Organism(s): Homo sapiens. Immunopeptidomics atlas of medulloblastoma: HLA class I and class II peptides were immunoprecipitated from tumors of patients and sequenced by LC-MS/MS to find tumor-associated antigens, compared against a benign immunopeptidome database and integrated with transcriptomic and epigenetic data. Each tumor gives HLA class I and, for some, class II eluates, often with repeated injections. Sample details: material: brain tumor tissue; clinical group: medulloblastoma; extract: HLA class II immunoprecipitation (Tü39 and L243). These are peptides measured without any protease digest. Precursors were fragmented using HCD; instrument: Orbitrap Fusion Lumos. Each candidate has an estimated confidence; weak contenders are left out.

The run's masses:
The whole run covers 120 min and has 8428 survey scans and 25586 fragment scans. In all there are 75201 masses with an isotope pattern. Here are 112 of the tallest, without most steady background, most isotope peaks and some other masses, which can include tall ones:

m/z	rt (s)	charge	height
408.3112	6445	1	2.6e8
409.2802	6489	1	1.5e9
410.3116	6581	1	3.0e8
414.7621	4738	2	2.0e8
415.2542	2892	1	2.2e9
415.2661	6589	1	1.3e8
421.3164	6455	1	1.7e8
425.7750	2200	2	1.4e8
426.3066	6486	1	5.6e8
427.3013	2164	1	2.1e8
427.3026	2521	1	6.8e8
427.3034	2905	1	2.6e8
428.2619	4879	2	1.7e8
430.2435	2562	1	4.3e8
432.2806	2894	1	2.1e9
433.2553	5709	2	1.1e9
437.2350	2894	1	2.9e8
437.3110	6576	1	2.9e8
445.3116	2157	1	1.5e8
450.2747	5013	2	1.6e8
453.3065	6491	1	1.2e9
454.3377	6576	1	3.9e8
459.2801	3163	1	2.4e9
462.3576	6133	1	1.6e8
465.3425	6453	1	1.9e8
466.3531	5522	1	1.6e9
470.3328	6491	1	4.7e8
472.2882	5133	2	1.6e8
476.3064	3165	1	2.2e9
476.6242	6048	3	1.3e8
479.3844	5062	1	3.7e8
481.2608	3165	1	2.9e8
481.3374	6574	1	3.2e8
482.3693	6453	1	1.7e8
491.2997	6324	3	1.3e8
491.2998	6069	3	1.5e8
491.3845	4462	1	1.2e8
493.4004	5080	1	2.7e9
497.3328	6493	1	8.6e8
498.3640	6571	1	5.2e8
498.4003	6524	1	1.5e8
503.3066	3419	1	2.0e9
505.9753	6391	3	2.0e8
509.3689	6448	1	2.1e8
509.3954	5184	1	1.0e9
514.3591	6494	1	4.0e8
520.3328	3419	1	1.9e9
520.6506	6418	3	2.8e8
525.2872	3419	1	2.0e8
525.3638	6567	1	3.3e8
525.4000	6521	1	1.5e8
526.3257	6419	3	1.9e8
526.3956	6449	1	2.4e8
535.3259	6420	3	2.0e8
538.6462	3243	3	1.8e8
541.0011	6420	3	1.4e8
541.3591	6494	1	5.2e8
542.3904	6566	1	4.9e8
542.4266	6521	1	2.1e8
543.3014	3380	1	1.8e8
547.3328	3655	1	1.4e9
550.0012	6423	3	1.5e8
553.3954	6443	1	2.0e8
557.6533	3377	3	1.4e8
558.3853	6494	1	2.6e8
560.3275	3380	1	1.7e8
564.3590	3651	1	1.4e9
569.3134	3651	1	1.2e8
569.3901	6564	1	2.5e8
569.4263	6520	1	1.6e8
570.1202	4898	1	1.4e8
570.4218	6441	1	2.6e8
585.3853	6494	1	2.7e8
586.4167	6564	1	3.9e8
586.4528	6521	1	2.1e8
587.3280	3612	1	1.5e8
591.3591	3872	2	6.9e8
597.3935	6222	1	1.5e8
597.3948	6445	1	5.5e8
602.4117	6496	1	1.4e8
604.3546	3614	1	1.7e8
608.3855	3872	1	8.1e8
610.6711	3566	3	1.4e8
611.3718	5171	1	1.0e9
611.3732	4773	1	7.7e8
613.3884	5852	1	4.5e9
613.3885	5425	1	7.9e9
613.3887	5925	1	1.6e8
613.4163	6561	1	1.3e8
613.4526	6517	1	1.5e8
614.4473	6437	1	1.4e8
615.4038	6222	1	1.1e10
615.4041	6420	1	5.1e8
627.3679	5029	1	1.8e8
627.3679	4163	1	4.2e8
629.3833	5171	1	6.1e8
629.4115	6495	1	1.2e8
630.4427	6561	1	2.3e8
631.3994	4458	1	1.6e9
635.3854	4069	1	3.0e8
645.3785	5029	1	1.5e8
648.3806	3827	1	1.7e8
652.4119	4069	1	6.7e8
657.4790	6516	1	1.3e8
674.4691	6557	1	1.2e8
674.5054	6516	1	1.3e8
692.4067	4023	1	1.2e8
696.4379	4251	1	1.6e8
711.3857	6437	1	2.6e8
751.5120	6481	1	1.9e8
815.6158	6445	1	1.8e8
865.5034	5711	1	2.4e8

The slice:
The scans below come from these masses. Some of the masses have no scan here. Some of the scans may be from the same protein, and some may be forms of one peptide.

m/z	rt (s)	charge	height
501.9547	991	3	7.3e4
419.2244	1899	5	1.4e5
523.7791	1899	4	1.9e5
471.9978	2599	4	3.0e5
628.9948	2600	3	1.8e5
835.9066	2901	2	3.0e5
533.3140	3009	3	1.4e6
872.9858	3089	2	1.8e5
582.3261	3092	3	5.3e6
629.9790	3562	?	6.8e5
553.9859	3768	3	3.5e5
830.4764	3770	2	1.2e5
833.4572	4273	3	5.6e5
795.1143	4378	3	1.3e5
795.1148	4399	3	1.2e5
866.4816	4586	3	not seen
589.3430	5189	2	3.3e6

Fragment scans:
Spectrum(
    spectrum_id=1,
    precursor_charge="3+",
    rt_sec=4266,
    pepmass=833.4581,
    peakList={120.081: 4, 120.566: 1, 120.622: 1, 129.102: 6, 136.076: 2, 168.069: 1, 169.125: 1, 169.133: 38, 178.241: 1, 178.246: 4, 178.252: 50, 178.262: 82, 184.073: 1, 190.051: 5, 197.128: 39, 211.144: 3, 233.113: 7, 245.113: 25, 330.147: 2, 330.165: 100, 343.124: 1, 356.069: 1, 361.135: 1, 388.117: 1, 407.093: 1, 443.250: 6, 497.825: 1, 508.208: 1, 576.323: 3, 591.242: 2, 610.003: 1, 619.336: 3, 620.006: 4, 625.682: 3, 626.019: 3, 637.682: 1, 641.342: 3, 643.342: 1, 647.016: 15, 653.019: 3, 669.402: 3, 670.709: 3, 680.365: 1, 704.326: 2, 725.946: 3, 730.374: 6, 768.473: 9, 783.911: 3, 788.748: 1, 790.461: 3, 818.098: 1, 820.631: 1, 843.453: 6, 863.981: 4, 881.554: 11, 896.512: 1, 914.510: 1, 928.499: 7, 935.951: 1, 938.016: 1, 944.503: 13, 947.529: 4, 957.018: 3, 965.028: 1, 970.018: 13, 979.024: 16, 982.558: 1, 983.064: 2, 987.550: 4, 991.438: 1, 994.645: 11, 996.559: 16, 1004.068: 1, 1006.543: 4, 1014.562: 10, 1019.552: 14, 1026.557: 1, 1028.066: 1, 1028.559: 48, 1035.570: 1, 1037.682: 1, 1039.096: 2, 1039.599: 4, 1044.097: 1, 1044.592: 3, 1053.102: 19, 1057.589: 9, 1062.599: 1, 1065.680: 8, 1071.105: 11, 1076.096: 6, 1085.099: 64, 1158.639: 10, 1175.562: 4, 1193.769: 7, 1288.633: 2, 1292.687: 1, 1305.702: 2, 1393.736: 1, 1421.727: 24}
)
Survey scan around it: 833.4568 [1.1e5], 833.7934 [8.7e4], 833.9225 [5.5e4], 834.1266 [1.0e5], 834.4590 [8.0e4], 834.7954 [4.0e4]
Annotated peaks: 169.133 int. PV-CO; 197.128 int. PV; 211.144 int. IP; 233.113 y(2); 330.165 y(3); 443.250 y(4); 497.825 b(9)^2; 669.402 b(6); 725.946 b(14)^2; 768.473 b(7); 790.461 b(15)^2; 863.981 b(16)^2; 881.554 b(8); 928.499 b(17)^2; 970.018 b(18)-H2O^2; 979.024 b(18)^2; 994.645 b(9); 1019.552 b(19)-H2O^2; 1028.559 b(19)^2; 1037.682 a(10); 1065.680 b(10); 1076.096 b(20)-H2O^2; 1085.099 b(20)^2; 1193.769 b(11)
First choice: [Acetyl]-ASKRALVILAKGAEEM[Oxidation]ETVIPVD
Estimated confidence: more likely than not, 75%
Other contenders: ASK[Acetyl]RALVILAKGAEEM[Oxidation]ETVIPVD (less likely, 20%)
The fragments leave the site open.
Protein: Parkinson disease protein 7 (PARK7, Q99497)

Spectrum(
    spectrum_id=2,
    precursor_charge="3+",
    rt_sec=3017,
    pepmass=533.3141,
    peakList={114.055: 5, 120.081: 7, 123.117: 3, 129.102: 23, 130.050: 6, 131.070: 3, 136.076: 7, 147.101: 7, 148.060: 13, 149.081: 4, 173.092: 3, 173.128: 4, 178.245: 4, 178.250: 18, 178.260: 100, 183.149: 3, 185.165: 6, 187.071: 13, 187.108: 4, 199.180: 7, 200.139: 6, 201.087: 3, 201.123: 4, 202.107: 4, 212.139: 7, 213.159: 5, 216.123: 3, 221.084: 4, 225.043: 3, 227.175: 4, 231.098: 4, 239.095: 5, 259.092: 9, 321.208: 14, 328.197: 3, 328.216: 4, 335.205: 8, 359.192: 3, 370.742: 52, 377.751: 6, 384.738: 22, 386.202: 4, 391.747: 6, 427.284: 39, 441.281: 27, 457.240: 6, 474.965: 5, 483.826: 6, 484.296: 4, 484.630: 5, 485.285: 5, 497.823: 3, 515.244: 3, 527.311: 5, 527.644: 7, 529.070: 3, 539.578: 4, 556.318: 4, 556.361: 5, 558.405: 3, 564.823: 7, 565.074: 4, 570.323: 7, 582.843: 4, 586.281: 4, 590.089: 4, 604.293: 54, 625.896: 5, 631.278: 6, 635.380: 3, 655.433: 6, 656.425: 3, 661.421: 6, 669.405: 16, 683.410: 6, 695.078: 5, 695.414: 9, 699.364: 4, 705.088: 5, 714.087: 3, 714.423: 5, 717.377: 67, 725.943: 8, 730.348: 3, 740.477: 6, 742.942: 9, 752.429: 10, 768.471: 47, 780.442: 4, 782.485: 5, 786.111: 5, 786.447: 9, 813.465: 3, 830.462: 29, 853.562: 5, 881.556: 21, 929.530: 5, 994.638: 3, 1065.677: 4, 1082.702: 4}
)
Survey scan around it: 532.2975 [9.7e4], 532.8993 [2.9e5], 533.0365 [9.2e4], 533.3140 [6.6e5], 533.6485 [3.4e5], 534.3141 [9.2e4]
Annotated peaks: 114.055 b(1); 130.050 y(1)-H2O; 148.060 y(1); 173.092 a(2); 185.165 int. LV-CO; 199.180 int. IL-CO; 200.139 int. AK; 201.087 b(2); 213.159 int. LV; 227.175 int. IL; 259.092 y(2)-H2O; 328.197 int. AKGA; 335.205 b(6)^2; 359.192 y(7)^2; 384.738 b(7)^2; 386.202 int. KGAE; 441.281 b(8)^2; 485.285 b(4); 497.823 b(9)^2; 515.244 y(5)-H2O; 527.311 precursor-H2O^3; 527.644 precursor-H2O^3+i; 556.318 b(5); 586.281 y(6)-H2O; 604.293 y(6); 625.896 b(12)^2; 635.380 y(12)^2; 661.421 b(13)^2; 669.405 b(6); 699.364 y(7)-H2O; 717.377 y(7); 725.943 b(14)^2; 740.477 a(7); 742.942 y(14)^2; 768.471 b(7); 830.462 y(8); 853.562 a(8); 881.556 b(8); 929.530 y(9); 994.638 b(9); 1065.677 b(10)
First choice: [Acetyl]-ASKRALVILAKGAEE
Estimated confidence: almost certain, 99%
Protein: Parkinson disease protein 7 (PARK7, Q99497)

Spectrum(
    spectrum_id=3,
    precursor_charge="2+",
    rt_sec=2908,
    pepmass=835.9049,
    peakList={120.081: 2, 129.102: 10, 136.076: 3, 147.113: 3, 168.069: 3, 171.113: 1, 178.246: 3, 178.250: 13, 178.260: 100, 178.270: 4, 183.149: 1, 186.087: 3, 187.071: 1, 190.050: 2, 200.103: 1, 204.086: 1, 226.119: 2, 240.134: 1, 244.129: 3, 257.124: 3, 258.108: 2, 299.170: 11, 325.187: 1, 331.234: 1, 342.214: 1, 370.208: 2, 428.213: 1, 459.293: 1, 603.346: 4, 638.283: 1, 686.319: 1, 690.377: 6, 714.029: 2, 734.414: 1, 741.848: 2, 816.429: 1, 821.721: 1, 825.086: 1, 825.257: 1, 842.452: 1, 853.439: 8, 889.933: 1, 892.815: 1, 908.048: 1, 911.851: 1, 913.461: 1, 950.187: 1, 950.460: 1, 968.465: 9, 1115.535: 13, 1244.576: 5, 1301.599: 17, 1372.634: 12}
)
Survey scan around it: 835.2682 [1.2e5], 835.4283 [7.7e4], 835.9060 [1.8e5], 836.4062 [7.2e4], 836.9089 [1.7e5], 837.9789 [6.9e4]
Annotated peaks: 120.081 immonium F; 129.102 y(1)-H2O; 136.076 immonium Y; 147.113 y(1); 171.113 b(2); 257.124 int. GQA; 258.108 int. AGE; 299.170 b(3); 331.234 y(3); 342.214 a(4); 370.208 b(4); 459.293 y(4); 603.346 y(6); 686.319 b(7)-NH3; 690.377 y(7); 741.848 y(14)-H2O^2; 853.439 y(8); 950.460 y(9)-H2O; 968.465 y(9); 1115.535 y(10); 1244.576 y(11); 1301.599 y(12); 1372.634 y(13)
First choice: IGQAGEFDYSGSQAIK
Estimated confidence: almost certain, 99%
Protein: Multifunctional protein CAD (CAD, P27708)

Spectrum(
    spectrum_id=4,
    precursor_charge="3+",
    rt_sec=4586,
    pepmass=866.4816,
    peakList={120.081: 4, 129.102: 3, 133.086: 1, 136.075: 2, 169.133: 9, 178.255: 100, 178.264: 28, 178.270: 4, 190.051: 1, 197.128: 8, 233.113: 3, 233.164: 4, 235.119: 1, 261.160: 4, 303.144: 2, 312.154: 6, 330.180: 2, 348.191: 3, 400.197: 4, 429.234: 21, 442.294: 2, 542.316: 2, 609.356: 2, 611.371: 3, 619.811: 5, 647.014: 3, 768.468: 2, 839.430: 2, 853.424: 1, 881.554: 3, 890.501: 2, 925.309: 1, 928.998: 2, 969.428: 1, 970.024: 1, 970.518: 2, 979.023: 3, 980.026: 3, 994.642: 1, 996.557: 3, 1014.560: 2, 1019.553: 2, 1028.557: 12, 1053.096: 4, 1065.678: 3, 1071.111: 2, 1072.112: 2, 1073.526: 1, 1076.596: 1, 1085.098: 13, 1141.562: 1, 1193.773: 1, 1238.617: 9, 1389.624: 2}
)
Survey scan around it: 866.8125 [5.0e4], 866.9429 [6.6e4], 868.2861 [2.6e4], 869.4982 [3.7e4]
Against scan 2, the neutral mass is about 999.50 Da heavier. The peaks in common include that scan's b(7), b(8), b(9) and b(10).
Annotated peaks: 233.113 y(2); 312.154 b(3)-NH3; 429.234 y(4); 542.316 y(5); 768.468 b(7); 881.554 b(8); 970.024 b(18)-H2O^2; 970.518 b(18)-NH3^2; 979.023 b(18)^2; 994.642 b(9); 1019.553 b(19)-H2O^2; 1028.557 b(19)^2; 1065.678 b(10); 1085.098 b(20)^2; 1193.773 b(11)
First choice: [Acetyl]-ASKRALVILAKGAEEM[Oxidation]ETVIPVDV
Estimated confidence: highly likely, 85%
Other contenders: anything else (less likely, 15%)
Protein: Parkinson disease protein 7 (PARK7, Q99497)
Likely co-fragmented peptide: FLSFPTTKTYFPHF (2+, m/z 866.94): 261.160 b(2); 303.144 y(2); 348.191 b(3); 400.197 y(3); 1141.562 y(9); 1238.617 y(10)

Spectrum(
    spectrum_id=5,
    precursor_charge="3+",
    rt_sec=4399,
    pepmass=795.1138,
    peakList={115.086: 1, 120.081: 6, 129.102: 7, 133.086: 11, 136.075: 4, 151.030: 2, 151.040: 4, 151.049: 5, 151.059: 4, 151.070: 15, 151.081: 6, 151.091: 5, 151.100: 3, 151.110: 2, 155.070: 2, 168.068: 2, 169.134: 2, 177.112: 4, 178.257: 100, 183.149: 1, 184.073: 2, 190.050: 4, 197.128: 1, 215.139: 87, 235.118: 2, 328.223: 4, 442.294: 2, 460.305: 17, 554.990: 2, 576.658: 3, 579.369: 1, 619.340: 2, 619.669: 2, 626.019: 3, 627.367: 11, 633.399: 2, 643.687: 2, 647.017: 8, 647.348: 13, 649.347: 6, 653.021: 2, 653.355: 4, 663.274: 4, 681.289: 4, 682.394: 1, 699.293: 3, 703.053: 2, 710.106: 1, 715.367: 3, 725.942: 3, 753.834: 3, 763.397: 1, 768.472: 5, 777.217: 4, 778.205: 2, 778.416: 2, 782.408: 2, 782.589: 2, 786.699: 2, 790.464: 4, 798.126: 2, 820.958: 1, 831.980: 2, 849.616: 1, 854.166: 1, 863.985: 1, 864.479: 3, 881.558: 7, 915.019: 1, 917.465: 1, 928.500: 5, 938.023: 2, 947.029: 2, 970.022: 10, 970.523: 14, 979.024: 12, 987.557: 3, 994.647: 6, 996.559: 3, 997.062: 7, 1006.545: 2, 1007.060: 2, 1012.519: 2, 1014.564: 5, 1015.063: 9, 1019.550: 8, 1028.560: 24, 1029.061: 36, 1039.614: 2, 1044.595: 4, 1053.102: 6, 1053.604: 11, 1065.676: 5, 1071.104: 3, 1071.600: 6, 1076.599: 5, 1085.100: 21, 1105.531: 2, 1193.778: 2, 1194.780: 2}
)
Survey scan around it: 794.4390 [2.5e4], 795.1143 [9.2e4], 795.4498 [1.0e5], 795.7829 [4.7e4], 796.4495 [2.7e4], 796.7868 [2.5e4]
Relative to scan 4, the neutral mass is about 214.10 Da lighter. Recurring here: scan 4's b(7), b(8), b(9), b(10), b(11), b(18)^2, b(19)^2 and b(20)^2.
Annotated peaks: 197.128 y(2)-H2O; 215.139 y(2); 328.223 y(3); 725.942 b(14)^2; 768.472 b(7); 790.464 b(15)^2; 863.985 b(16)^2; 881.558 b(8); 928.500 b(17)^2; 970.022 b(18)-H2O^2; 970.523 b(18)-H2O^2+i; 979.024 b(18)^2; 994.647 b(9); 1019.550 b(19)-H2O^2; 1028.560 b(19)^2; 1029.061 b(19)^2+i; 1065.676 b(10); 1076.599 b(20)-NH3^2; 1085.100 b(20)^2; 1193.778 b(11); 1194.780 b(11)+i
First choice: [Acetyl]-ASKRALVILAKGAEEM[Oxidation]ETVIPV
Estimated confidence: highly likely, 95%
Protein: Parkinson disease protein 7 (PARK7, Q99497)

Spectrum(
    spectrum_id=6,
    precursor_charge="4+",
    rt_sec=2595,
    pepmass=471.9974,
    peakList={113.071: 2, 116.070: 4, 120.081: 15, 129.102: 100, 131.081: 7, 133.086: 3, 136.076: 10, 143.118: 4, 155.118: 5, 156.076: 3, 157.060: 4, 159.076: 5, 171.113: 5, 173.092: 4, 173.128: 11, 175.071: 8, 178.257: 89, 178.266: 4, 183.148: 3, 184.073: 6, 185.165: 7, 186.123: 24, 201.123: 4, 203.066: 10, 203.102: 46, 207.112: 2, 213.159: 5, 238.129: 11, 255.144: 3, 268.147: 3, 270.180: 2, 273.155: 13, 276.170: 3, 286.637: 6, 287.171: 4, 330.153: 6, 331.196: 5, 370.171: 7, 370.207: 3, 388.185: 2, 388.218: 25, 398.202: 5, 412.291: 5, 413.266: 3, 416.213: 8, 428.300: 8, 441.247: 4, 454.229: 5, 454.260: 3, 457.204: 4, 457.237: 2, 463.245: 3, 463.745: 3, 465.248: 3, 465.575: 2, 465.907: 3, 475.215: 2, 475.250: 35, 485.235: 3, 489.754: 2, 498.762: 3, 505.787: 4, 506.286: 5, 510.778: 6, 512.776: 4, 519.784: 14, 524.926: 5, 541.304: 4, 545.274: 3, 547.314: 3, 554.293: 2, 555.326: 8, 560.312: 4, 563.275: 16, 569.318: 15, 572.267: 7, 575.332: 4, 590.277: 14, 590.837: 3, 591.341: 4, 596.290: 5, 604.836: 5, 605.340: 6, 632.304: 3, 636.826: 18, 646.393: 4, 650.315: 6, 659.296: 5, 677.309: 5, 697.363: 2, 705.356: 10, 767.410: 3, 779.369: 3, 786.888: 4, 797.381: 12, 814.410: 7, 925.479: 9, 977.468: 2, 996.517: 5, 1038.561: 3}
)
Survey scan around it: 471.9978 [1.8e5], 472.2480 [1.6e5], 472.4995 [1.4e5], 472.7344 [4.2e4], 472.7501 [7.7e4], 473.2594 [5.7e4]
Annotated peaks: 120.081 immonium F; 131.081 a(2); 159.076 b(2); 203.102 y(2); 238.129 y(5)^2; 255.144 int. SGK-H2O; 273.155 int. SGK; 286.637 y(6)-H2O^2; 287.171 b(3); 330.153 y(7)-H2O^2; 331.196 y(3); 370.207 y(4)-H2O; 388.185 int. DSGK; 388.218 y(4); 398.202 b(4)-H2O; 412.291 int. KIVA; 416.213 b(4); 457.237 y(5)-H2O; 463.245 b(8)^2; 463.745 b(8)^2+i; 475.250 y(5); 510.778 b(9)-H2O^2; 519.784 b(9)^2; 545.274 b(5)-H2O; 560.312 b(10)-H2O^2; 569.318 b(10)^2; 572.267 y(6)-H2O; 590.277 y(6); 604.836 b(11)^2; 605.340 b(11)^2+i; 632.304 b(6)-H2O; 650.315 b(6); 659.296 y(7)-H2O; 677.309 y(7); 779.369 b(7)-H2O; 797.381 b(7); 925.479 b(8); 1038.561 b(9)
First choice: GTKEFSFKIVASDSGKPS
Estimated confidence: almost certain, 99%
Protein: Protocadherin-9 (PCDH9, Q9HC56)

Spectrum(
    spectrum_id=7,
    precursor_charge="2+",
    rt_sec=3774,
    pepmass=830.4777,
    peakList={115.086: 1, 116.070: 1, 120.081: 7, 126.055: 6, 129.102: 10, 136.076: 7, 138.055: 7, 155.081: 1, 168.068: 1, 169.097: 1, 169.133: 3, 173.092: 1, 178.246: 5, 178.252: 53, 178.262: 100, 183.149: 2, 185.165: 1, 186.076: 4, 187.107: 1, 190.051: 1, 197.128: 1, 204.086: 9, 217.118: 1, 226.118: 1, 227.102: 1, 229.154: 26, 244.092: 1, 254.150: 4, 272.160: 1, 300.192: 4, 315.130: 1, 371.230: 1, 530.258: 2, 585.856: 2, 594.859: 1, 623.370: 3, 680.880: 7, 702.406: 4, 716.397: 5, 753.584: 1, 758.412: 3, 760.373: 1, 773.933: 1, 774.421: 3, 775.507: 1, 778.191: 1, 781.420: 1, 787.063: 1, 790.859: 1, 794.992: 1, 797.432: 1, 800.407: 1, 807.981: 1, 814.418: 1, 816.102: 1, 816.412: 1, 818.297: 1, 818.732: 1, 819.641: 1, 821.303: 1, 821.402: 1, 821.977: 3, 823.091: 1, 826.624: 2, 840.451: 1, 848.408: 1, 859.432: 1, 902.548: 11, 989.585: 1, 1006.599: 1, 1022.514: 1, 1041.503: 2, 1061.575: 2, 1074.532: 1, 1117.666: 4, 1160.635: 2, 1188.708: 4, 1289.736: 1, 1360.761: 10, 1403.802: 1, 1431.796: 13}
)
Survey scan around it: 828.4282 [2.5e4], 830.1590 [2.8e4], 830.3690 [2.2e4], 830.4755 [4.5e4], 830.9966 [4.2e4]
Annotated peaks: 136.076 immonium Y; 229.154 y(2); 244.092 int. AGD; 254.150 b(3)-H2O; 272.160 b(3); 300.192 y(3); 315.130 int. AGDA; 371.230 b(4); 585.856 b(11)-H2O^2; 594.859 b(11)^2; 623.370 b(12)^2; 680.880 b(13)^2; 716.397 b(14)^2; 758.412 y(8); 840.451 y(9)-NH3; 902.548 b(8); 989.585 b(9); 1117.666 b(10); 1188.708 b(11); 1289.736 y(12); 1360.761 b(13); 1403.802 a(14); 1431.796 b(14)
First choice: ASLVYRLVSKAGDAPL
Estimated confidence: almost certain, 99%
Protein: Protocadherin-9 (PCDH9, Q9HC56)

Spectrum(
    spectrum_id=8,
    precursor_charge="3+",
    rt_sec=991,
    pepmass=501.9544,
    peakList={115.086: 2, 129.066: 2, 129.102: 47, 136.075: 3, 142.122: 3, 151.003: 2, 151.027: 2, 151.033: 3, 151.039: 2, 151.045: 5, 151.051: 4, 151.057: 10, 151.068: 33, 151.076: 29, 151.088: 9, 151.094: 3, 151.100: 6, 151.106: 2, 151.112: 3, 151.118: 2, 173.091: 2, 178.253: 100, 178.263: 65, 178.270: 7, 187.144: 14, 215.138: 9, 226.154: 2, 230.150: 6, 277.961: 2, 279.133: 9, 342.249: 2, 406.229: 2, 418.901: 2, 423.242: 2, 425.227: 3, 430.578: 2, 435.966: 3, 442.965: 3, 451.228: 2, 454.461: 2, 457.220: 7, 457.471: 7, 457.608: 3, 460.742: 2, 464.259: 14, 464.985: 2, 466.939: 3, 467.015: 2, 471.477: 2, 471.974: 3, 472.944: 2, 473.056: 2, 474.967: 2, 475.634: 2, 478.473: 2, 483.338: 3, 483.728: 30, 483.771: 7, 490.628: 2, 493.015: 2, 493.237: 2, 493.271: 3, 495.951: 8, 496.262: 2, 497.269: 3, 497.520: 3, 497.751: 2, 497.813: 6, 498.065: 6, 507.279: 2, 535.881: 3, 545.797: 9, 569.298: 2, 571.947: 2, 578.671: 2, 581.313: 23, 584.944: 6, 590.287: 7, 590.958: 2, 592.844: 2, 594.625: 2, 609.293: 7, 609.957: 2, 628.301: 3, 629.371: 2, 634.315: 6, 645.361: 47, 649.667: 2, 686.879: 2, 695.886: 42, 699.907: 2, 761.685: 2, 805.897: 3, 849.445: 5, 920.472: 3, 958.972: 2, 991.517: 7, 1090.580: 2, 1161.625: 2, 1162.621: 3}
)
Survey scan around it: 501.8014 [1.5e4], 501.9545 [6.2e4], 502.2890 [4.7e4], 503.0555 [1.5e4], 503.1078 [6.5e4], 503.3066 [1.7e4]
Annotated peaks: 187.144 a(2); 215.138 b(2); 425.227 y(8)^2; 430.578 y(13)^3; 460.742 y(9)^2; 464.259 y(14)^3; 495.951 precursor-H2O^3; 496.262 y(10)^2; 545.797 y(11)^2; 581.313 y(12)^2; 634.315 y(6); 645.361 y(13)^2; 686.879 y(14)-H2O^2; 695.886 y(14)^2; 699.907 b(14)^2; 849.445 y(8); 920.472 y(9); 991.517 y(10); 1090.580 y(11); 1161.625 y(12); 1162.621 y(12)+i
First choice: ITKAVAASKERSGVS
Estimated confidence: almost certain, 99%
Protein: Histone H1.2 (H1-2, P16403) (or a close relative)

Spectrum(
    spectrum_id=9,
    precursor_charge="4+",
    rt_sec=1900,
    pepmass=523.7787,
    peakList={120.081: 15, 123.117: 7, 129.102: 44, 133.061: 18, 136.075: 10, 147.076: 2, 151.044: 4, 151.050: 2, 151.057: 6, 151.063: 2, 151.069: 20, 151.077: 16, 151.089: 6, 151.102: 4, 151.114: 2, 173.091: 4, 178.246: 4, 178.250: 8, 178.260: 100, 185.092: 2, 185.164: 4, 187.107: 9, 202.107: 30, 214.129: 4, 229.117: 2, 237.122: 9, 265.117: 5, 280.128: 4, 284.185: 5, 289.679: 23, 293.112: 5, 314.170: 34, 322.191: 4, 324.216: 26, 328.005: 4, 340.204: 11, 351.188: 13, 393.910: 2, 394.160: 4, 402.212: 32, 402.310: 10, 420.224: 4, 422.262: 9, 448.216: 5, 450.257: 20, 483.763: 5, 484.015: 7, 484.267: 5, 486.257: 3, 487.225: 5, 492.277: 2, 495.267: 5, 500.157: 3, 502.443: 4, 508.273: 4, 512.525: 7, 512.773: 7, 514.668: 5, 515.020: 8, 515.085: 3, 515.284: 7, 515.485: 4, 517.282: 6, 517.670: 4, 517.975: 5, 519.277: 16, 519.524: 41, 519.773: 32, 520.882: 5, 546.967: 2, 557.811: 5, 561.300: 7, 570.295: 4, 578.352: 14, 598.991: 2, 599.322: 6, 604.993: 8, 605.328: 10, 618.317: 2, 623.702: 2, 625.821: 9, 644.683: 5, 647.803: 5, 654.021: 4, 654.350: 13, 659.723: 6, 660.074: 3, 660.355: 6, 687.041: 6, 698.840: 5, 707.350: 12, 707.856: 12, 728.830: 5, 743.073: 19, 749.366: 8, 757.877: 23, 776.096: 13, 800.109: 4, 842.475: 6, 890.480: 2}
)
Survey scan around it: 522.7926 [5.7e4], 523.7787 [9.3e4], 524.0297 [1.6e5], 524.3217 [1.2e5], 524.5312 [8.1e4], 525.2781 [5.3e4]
Annotated peaks: 120.081 immonium F; 133.061 y(1); 136.075 immonium Y; 214.129 b(2); 280.128 y(2); 289.679 b(5)^2; 340.204 b(6)^2; 351.188 b(3); 394.160 int. TYE; 422.262 a(4); 450.257 b(4); 486.257 b(8)^2; 492.277 int. VKTY; 519.277 b(13)^3; 519.524 precursor-NH3^4; 519.773 precursor-NH3^4+i; 561.300 y(9)^2; 578.352 b(5); 604.993 b(15)^3; 605.328 b(15)^3+i; 625.821 y(10)^2; 654.021 b(16)^3; 698.840 y(11)-NH3^2; 707.350 y(11)^2; 707.856 y(11)^2+i; 749.366 y(12)-NH3^2; 757.877 y(12)^2
First choice: GRHVKTYEVSLREKEFN
Estimated confidence: almost certain, 99%
Protein: DNA damage-binding protein 1 (DDB1, Q16531)

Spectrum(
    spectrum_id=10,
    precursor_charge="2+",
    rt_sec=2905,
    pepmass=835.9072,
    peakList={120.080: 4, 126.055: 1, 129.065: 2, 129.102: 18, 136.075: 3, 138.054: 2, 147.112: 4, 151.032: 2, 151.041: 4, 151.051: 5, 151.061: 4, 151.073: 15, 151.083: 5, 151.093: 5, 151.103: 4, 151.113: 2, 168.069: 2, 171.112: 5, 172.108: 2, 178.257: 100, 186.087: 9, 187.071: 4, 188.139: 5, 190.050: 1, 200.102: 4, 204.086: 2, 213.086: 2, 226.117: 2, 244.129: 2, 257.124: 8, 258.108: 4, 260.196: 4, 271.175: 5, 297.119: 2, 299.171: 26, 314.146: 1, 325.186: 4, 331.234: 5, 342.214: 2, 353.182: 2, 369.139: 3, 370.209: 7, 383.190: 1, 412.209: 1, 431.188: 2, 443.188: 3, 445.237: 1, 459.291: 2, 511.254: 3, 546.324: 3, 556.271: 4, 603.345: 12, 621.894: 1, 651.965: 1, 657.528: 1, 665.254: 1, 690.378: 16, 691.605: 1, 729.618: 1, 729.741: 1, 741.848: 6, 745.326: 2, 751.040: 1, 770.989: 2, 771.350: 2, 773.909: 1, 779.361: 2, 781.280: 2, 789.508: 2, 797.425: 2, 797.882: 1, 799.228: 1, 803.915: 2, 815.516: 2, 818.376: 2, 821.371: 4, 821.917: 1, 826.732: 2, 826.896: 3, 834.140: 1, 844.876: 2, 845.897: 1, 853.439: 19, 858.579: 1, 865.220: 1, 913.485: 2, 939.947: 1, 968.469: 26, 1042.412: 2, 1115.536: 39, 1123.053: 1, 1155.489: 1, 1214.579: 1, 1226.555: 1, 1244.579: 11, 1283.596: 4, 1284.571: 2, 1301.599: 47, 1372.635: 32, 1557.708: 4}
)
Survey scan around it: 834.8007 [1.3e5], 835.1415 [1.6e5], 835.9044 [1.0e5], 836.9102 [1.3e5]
Same precursor as scan 3 and at about the same time. Recurring here: that scan's y(6), y(7), y(8), y(9), y(10), y(11), y(12) and y(13).
Annotated peaks: 120.080 immonium F; 129.065 int. AG; 129.102 y(1)-H2O; 136.075 immonium Y; 147.112 y(1); 171.112 b(2); 172.108 int. QA-CO; 186.087 int. GQ; 187.071 int. GE; 200.102 int. QA; 257.124 int. GQA; 258.108 int. AGE; 260.196 y(2); 271.175 a(3); 299.171 b(3); 314.146 int. GQAG; 331.234 y(3); 342.214 a(4); 353.182 b(4)-NH3; 370.209 b(4); 459.291 y(4); 546.324 y(5); 556.271 b(6); 603.345 y(6); 690.378 y(7); 741.848 y(14)-H2O^2; 779.361 y(15)^2; 826.896 precursor-H2O^2; 853.439 y(8); 968.469 y(9); 1115.536 y(10); 1244.579 y(11); 1283.596 y(12)-H2O; 1284.571 y(12)-NH3; 1301.599 y(12); 1372.635 y(13); 1557.708 y(15)
First choice: IGQAGEFDYSGSQAIK
Estimated confidence: almost certain, 99%
Protein: Multifunctional protein CAD (CAD, P27708)

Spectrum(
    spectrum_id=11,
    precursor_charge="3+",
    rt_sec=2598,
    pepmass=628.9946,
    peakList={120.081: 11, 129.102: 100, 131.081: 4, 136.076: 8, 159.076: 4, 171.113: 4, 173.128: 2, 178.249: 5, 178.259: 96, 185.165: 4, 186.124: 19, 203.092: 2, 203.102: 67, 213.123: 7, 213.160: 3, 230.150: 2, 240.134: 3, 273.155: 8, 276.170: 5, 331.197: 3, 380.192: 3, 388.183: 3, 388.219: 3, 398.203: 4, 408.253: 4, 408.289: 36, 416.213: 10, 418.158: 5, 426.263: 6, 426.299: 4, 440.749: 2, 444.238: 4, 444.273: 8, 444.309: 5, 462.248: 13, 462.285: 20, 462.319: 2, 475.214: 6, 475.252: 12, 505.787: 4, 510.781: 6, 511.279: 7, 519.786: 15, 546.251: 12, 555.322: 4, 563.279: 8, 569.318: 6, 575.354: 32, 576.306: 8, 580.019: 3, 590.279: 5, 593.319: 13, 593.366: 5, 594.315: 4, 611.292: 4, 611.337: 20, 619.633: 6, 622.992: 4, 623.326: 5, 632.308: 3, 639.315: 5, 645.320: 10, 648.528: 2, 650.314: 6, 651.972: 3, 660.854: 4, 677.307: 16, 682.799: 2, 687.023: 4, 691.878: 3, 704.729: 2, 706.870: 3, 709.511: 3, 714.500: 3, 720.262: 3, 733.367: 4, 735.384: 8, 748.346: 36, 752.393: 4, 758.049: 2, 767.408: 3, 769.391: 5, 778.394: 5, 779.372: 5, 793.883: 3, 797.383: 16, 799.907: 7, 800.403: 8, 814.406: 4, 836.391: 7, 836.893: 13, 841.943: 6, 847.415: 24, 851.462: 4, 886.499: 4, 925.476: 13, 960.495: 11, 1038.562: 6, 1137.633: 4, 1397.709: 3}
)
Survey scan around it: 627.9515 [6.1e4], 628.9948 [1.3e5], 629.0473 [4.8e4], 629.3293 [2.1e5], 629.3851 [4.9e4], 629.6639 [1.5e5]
Same neutral mass as scan 6, in a different charge state and at about the same time. Shared peaks include scan 6's b(9)^2, b(10)^2, y(2), y(3), y(4), y(5), y(6) and y(7).
Annotated peaks: 120.081 immonium F; 131.081 a(2); 159.076 b(2); 203.102 y(2); 273.155 int. SGK; 331.197 y(3); 388.183 int. DSGK; 388.219 y(4); 398.203 b(4)-H2O; 416.213 b(4); 475.252 y(5); 510.781 b(9)-H2O^2; 511.279 b(9)-H2O^2+i; 519.786 b(9)^2; 546.251 b(5)-NH3; 563.279 b(5); 569.318 b(10)^2; 576.306 y(16)^3; 590.279 y(6); 622.992 precursor-H2O^3; 623.326 precursor-H2O^3+i; 632.308 b(6)-H2O; 650.314 b(6); 677.307 y(7); 735.384 y(14)^2; 748.346 y(8); 769.391 a(7); 779.372 b(7)-H2O; 797.383 b(7); 799.907 y(15)^2; 800.403 y(15)^2+i; 841.943 b(16)^2; 847.415 y(9); 925.476 b(8); 960.495 y(10); 1038.562 b(9); 1137.633 b(10)
First choice: GTKEFSFKIVASDSGKPS
Estimated confidence: almost certain, 99%
Protein: Protocadherin-9 (PCDH9, Q9HC56)

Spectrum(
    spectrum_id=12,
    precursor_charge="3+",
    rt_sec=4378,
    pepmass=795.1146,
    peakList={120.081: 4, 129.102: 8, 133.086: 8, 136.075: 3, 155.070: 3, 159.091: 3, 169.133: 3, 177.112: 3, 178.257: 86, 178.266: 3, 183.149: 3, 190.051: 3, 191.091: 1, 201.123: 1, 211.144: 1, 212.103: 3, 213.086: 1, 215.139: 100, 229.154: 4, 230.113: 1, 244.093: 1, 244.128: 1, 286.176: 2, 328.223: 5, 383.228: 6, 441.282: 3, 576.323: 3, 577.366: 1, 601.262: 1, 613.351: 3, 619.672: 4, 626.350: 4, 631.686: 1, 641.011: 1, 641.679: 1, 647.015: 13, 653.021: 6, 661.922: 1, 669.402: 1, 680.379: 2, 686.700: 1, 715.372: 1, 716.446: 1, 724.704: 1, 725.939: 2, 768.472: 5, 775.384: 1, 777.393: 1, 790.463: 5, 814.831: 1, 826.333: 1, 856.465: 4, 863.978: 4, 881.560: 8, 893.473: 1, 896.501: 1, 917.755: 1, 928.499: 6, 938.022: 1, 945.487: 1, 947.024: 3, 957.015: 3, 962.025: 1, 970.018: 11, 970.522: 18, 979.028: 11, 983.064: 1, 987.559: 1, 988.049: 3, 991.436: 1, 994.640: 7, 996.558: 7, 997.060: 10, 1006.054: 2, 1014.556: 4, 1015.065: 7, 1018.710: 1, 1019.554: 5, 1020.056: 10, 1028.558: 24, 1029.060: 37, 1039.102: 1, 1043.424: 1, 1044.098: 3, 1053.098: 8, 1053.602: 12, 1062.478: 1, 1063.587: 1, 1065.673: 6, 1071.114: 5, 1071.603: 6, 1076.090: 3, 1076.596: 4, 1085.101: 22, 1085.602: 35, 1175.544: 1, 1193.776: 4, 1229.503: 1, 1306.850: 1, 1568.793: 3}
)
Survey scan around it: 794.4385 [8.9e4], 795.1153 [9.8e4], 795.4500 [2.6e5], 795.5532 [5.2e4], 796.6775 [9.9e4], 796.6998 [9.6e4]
The same precursor as scan 5 and at about the same time. Recurring here: scan 5's b(15)^2, b(16)^2, b(17)^2, b(18)^2, b(19)^2, b(20)^2, y(2) and y(3).
Annotated peaks: 183.149 int. IP-CO; 201.123 int. TV; 211.144 int. IP; 215.139 y(2); 328.223 y(3); 441.282 b(8)^2; 669.402 b(6); 725.939 b(14)^2; 768.472 b(7); 790.463 b(15)^2; 863.978 b(16)^2; 881.560 b(8); 928.499 b(17)^2; 970.018 b(18)-H2O^2; 970.522 b(18)-H2O^2+i; 979.028 b(18)^2; 994.640 b(9); 1019.554 b(19)-H2O^2; 1020.056 b(19)-H2O^2+i; 1028.558 b(19)^2; 1029.060 b(19)^2+i; 1065.673 b(10); 1076.090 b(20)-H2O^2; 1076.596 b(20)-NH3^2; 1085.101 b(20)^2; 1085.602 b(20)^2+i; 1193.776 b(11)
First choice: [Acetyl]-ASKRALVILAKGAEEM[Oxidation]ETVIPV
Estimated confidence: highly likely, 90%
Other contenders: ASK[Acetyl]RALVILAKGAEEM[Oxidation]ETVIPV (less likely, 5%)
The fragments leave the site open.
Protein: Parkinson disease protein 7 (PARK7, Q99497)

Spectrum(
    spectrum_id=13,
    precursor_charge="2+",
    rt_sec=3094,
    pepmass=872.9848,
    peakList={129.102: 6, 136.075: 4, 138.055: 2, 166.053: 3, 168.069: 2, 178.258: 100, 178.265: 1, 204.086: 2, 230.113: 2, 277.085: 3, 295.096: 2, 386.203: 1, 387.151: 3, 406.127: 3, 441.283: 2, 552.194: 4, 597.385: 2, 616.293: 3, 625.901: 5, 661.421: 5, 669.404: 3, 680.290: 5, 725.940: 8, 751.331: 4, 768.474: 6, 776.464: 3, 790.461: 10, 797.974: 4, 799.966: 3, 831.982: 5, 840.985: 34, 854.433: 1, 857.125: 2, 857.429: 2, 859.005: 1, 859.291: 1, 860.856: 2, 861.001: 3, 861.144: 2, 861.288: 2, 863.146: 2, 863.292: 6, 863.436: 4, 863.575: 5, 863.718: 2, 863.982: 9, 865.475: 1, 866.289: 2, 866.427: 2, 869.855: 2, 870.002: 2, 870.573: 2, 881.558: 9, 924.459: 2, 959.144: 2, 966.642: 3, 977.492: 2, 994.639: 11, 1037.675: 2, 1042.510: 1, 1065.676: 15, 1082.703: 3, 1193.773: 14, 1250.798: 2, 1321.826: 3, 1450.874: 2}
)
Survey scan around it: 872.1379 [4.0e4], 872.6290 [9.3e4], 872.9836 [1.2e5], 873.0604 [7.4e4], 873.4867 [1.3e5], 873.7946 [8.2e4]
Compared with scan 5, this peptide measures about 638.36 Da lighter. Recurring here: that scan's b(7), b(8), b(9), b(10), b(11), b(14)^2 and b(15)^2.
Annotated peaks: 166.053 y(1); 277.085 y(2)-H2O; 295.096 y(2); 386.203 int. KGAE; 387.151 int. GAEE; 406.127 y(3)-H2O; 441.283 b(8)^2; 552.194 y(5); 597.385 b(11)^2; 616.293 y(6)-CH4SO; 625.901 b(12)^2; 661.421 b(13)^2; 669.404 b(6); 680.290 y(6); 725.940 b(14)^2; 751.331 y(7); 768.474 b(7); 790.461 b(15)^2; 840.985 precursor-CH4SO^2; 863.982 precursor-H2O^2; 881.558 b(8); 966.642 a(9); 977.492 y(9); 994.639 b(9); 1037.675 a(10); 1065.676 b(10); 1193.773 b(11); 1250.798 b(12); 1321.826 b(13); 1450.874 b(14)
First choice: [Acetyl]-ASKRALVILAKGAEEM[Oxidation]
Estimated confidence: almost certain, 98%
Protein: Parkinson disease protein 7 (PARK7, Q99497)

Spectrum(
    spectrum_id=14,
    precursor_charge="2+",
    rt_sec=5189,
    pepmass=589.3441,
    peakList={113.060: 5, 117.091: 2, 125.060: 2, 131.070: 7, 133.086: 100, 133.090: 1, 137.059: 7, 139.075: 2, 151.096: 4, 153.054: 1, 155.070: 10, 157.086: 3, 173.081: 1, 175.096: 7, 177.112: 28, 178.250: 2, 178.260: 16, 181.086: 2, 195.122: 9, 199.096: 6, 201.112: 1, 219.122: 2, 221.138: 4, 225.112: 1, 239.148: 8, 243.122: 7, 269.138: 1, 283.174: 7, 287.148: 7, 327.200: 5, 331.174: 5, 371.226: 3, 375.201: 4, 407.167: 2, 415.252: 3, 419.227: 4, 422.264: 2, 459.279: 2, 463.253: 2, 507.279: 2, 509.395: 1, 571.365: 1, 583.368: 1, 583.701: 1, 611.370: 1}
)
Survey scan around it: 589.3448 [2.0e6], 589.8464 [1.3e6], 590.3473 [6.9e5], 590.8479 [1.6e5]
Annotated peaks: no assignments
First choice: not identified

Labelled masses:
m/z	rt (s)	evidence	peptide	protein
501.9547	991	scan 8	ITKAVAASKERSGVS	H1-2 (or a close relative)
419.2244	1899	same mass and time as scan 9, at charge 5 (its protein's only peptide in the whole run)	GRHVKTYEVSLREKEFN	DDB1 (rests on one peptide)
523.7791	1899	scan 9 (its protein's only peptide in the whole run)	GRHVKTYEVSLREKEFN	DDB1 (rests on one peptide)
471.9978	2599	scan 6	GTKEFSFKIVASDSGKPS	PCDH9
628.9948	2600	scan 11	GTKEFSFKIVASDSGKPS	PCDH9
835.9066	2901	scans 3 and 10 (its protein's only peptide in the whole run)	IGQAGEFDYSGSQAIK	CAD (rests on one peptide)
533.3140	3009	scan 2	[Acetyl]-ASKRALVILAKGAEE	PARK7
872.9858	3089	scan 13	[Acetyl]-ASKRALVILAKGAEEM[Oxidation]	PARK7
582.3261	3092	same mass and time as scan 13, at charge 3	[Acetyl]-ASKRALVILAKGAEEM[Oxidation]	PARK7
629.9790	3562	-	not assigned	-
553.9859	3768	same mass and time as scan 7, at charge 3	ASLVYRLVSKAGDAPL	PCDH9
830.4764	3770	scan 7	ASLVYRLVSKAGDAPL	PCDH9
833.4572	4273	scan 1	[Acetyl]-ASKRALVILAKGAEEM[Oxidation]ETVIPVD (site uncertain)	PARK7
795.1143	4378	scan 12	[Acetyl]-ASKRALVILAKGAEEM[Oxidation]ETVIPV (site uncertain)	PARK7
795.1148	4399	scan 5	[Acetyl]-ASKRALVILAKGAEEM[Oxidation]ETVIPV	PARK7
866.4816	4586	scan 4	[Acetyl]-ASKRALVILAKGAEEM[Oxidation]ETVIPVDV	PARK7
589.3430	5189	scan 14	not assigned	-

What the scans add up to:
- Scans 1, 2, 4, 5, 12 and 13: 5 peptides of Parkinson disease protein 7 (PARK7, Q99497). These scans cover residues 2-25 of its 189 residues.
- Scans 6, 7 and 11: 2 peptides of Protocadherin-9 (PCDH9, Q9HC56). These scans cover residues 60-75 and 431-448 of its 1237 residues.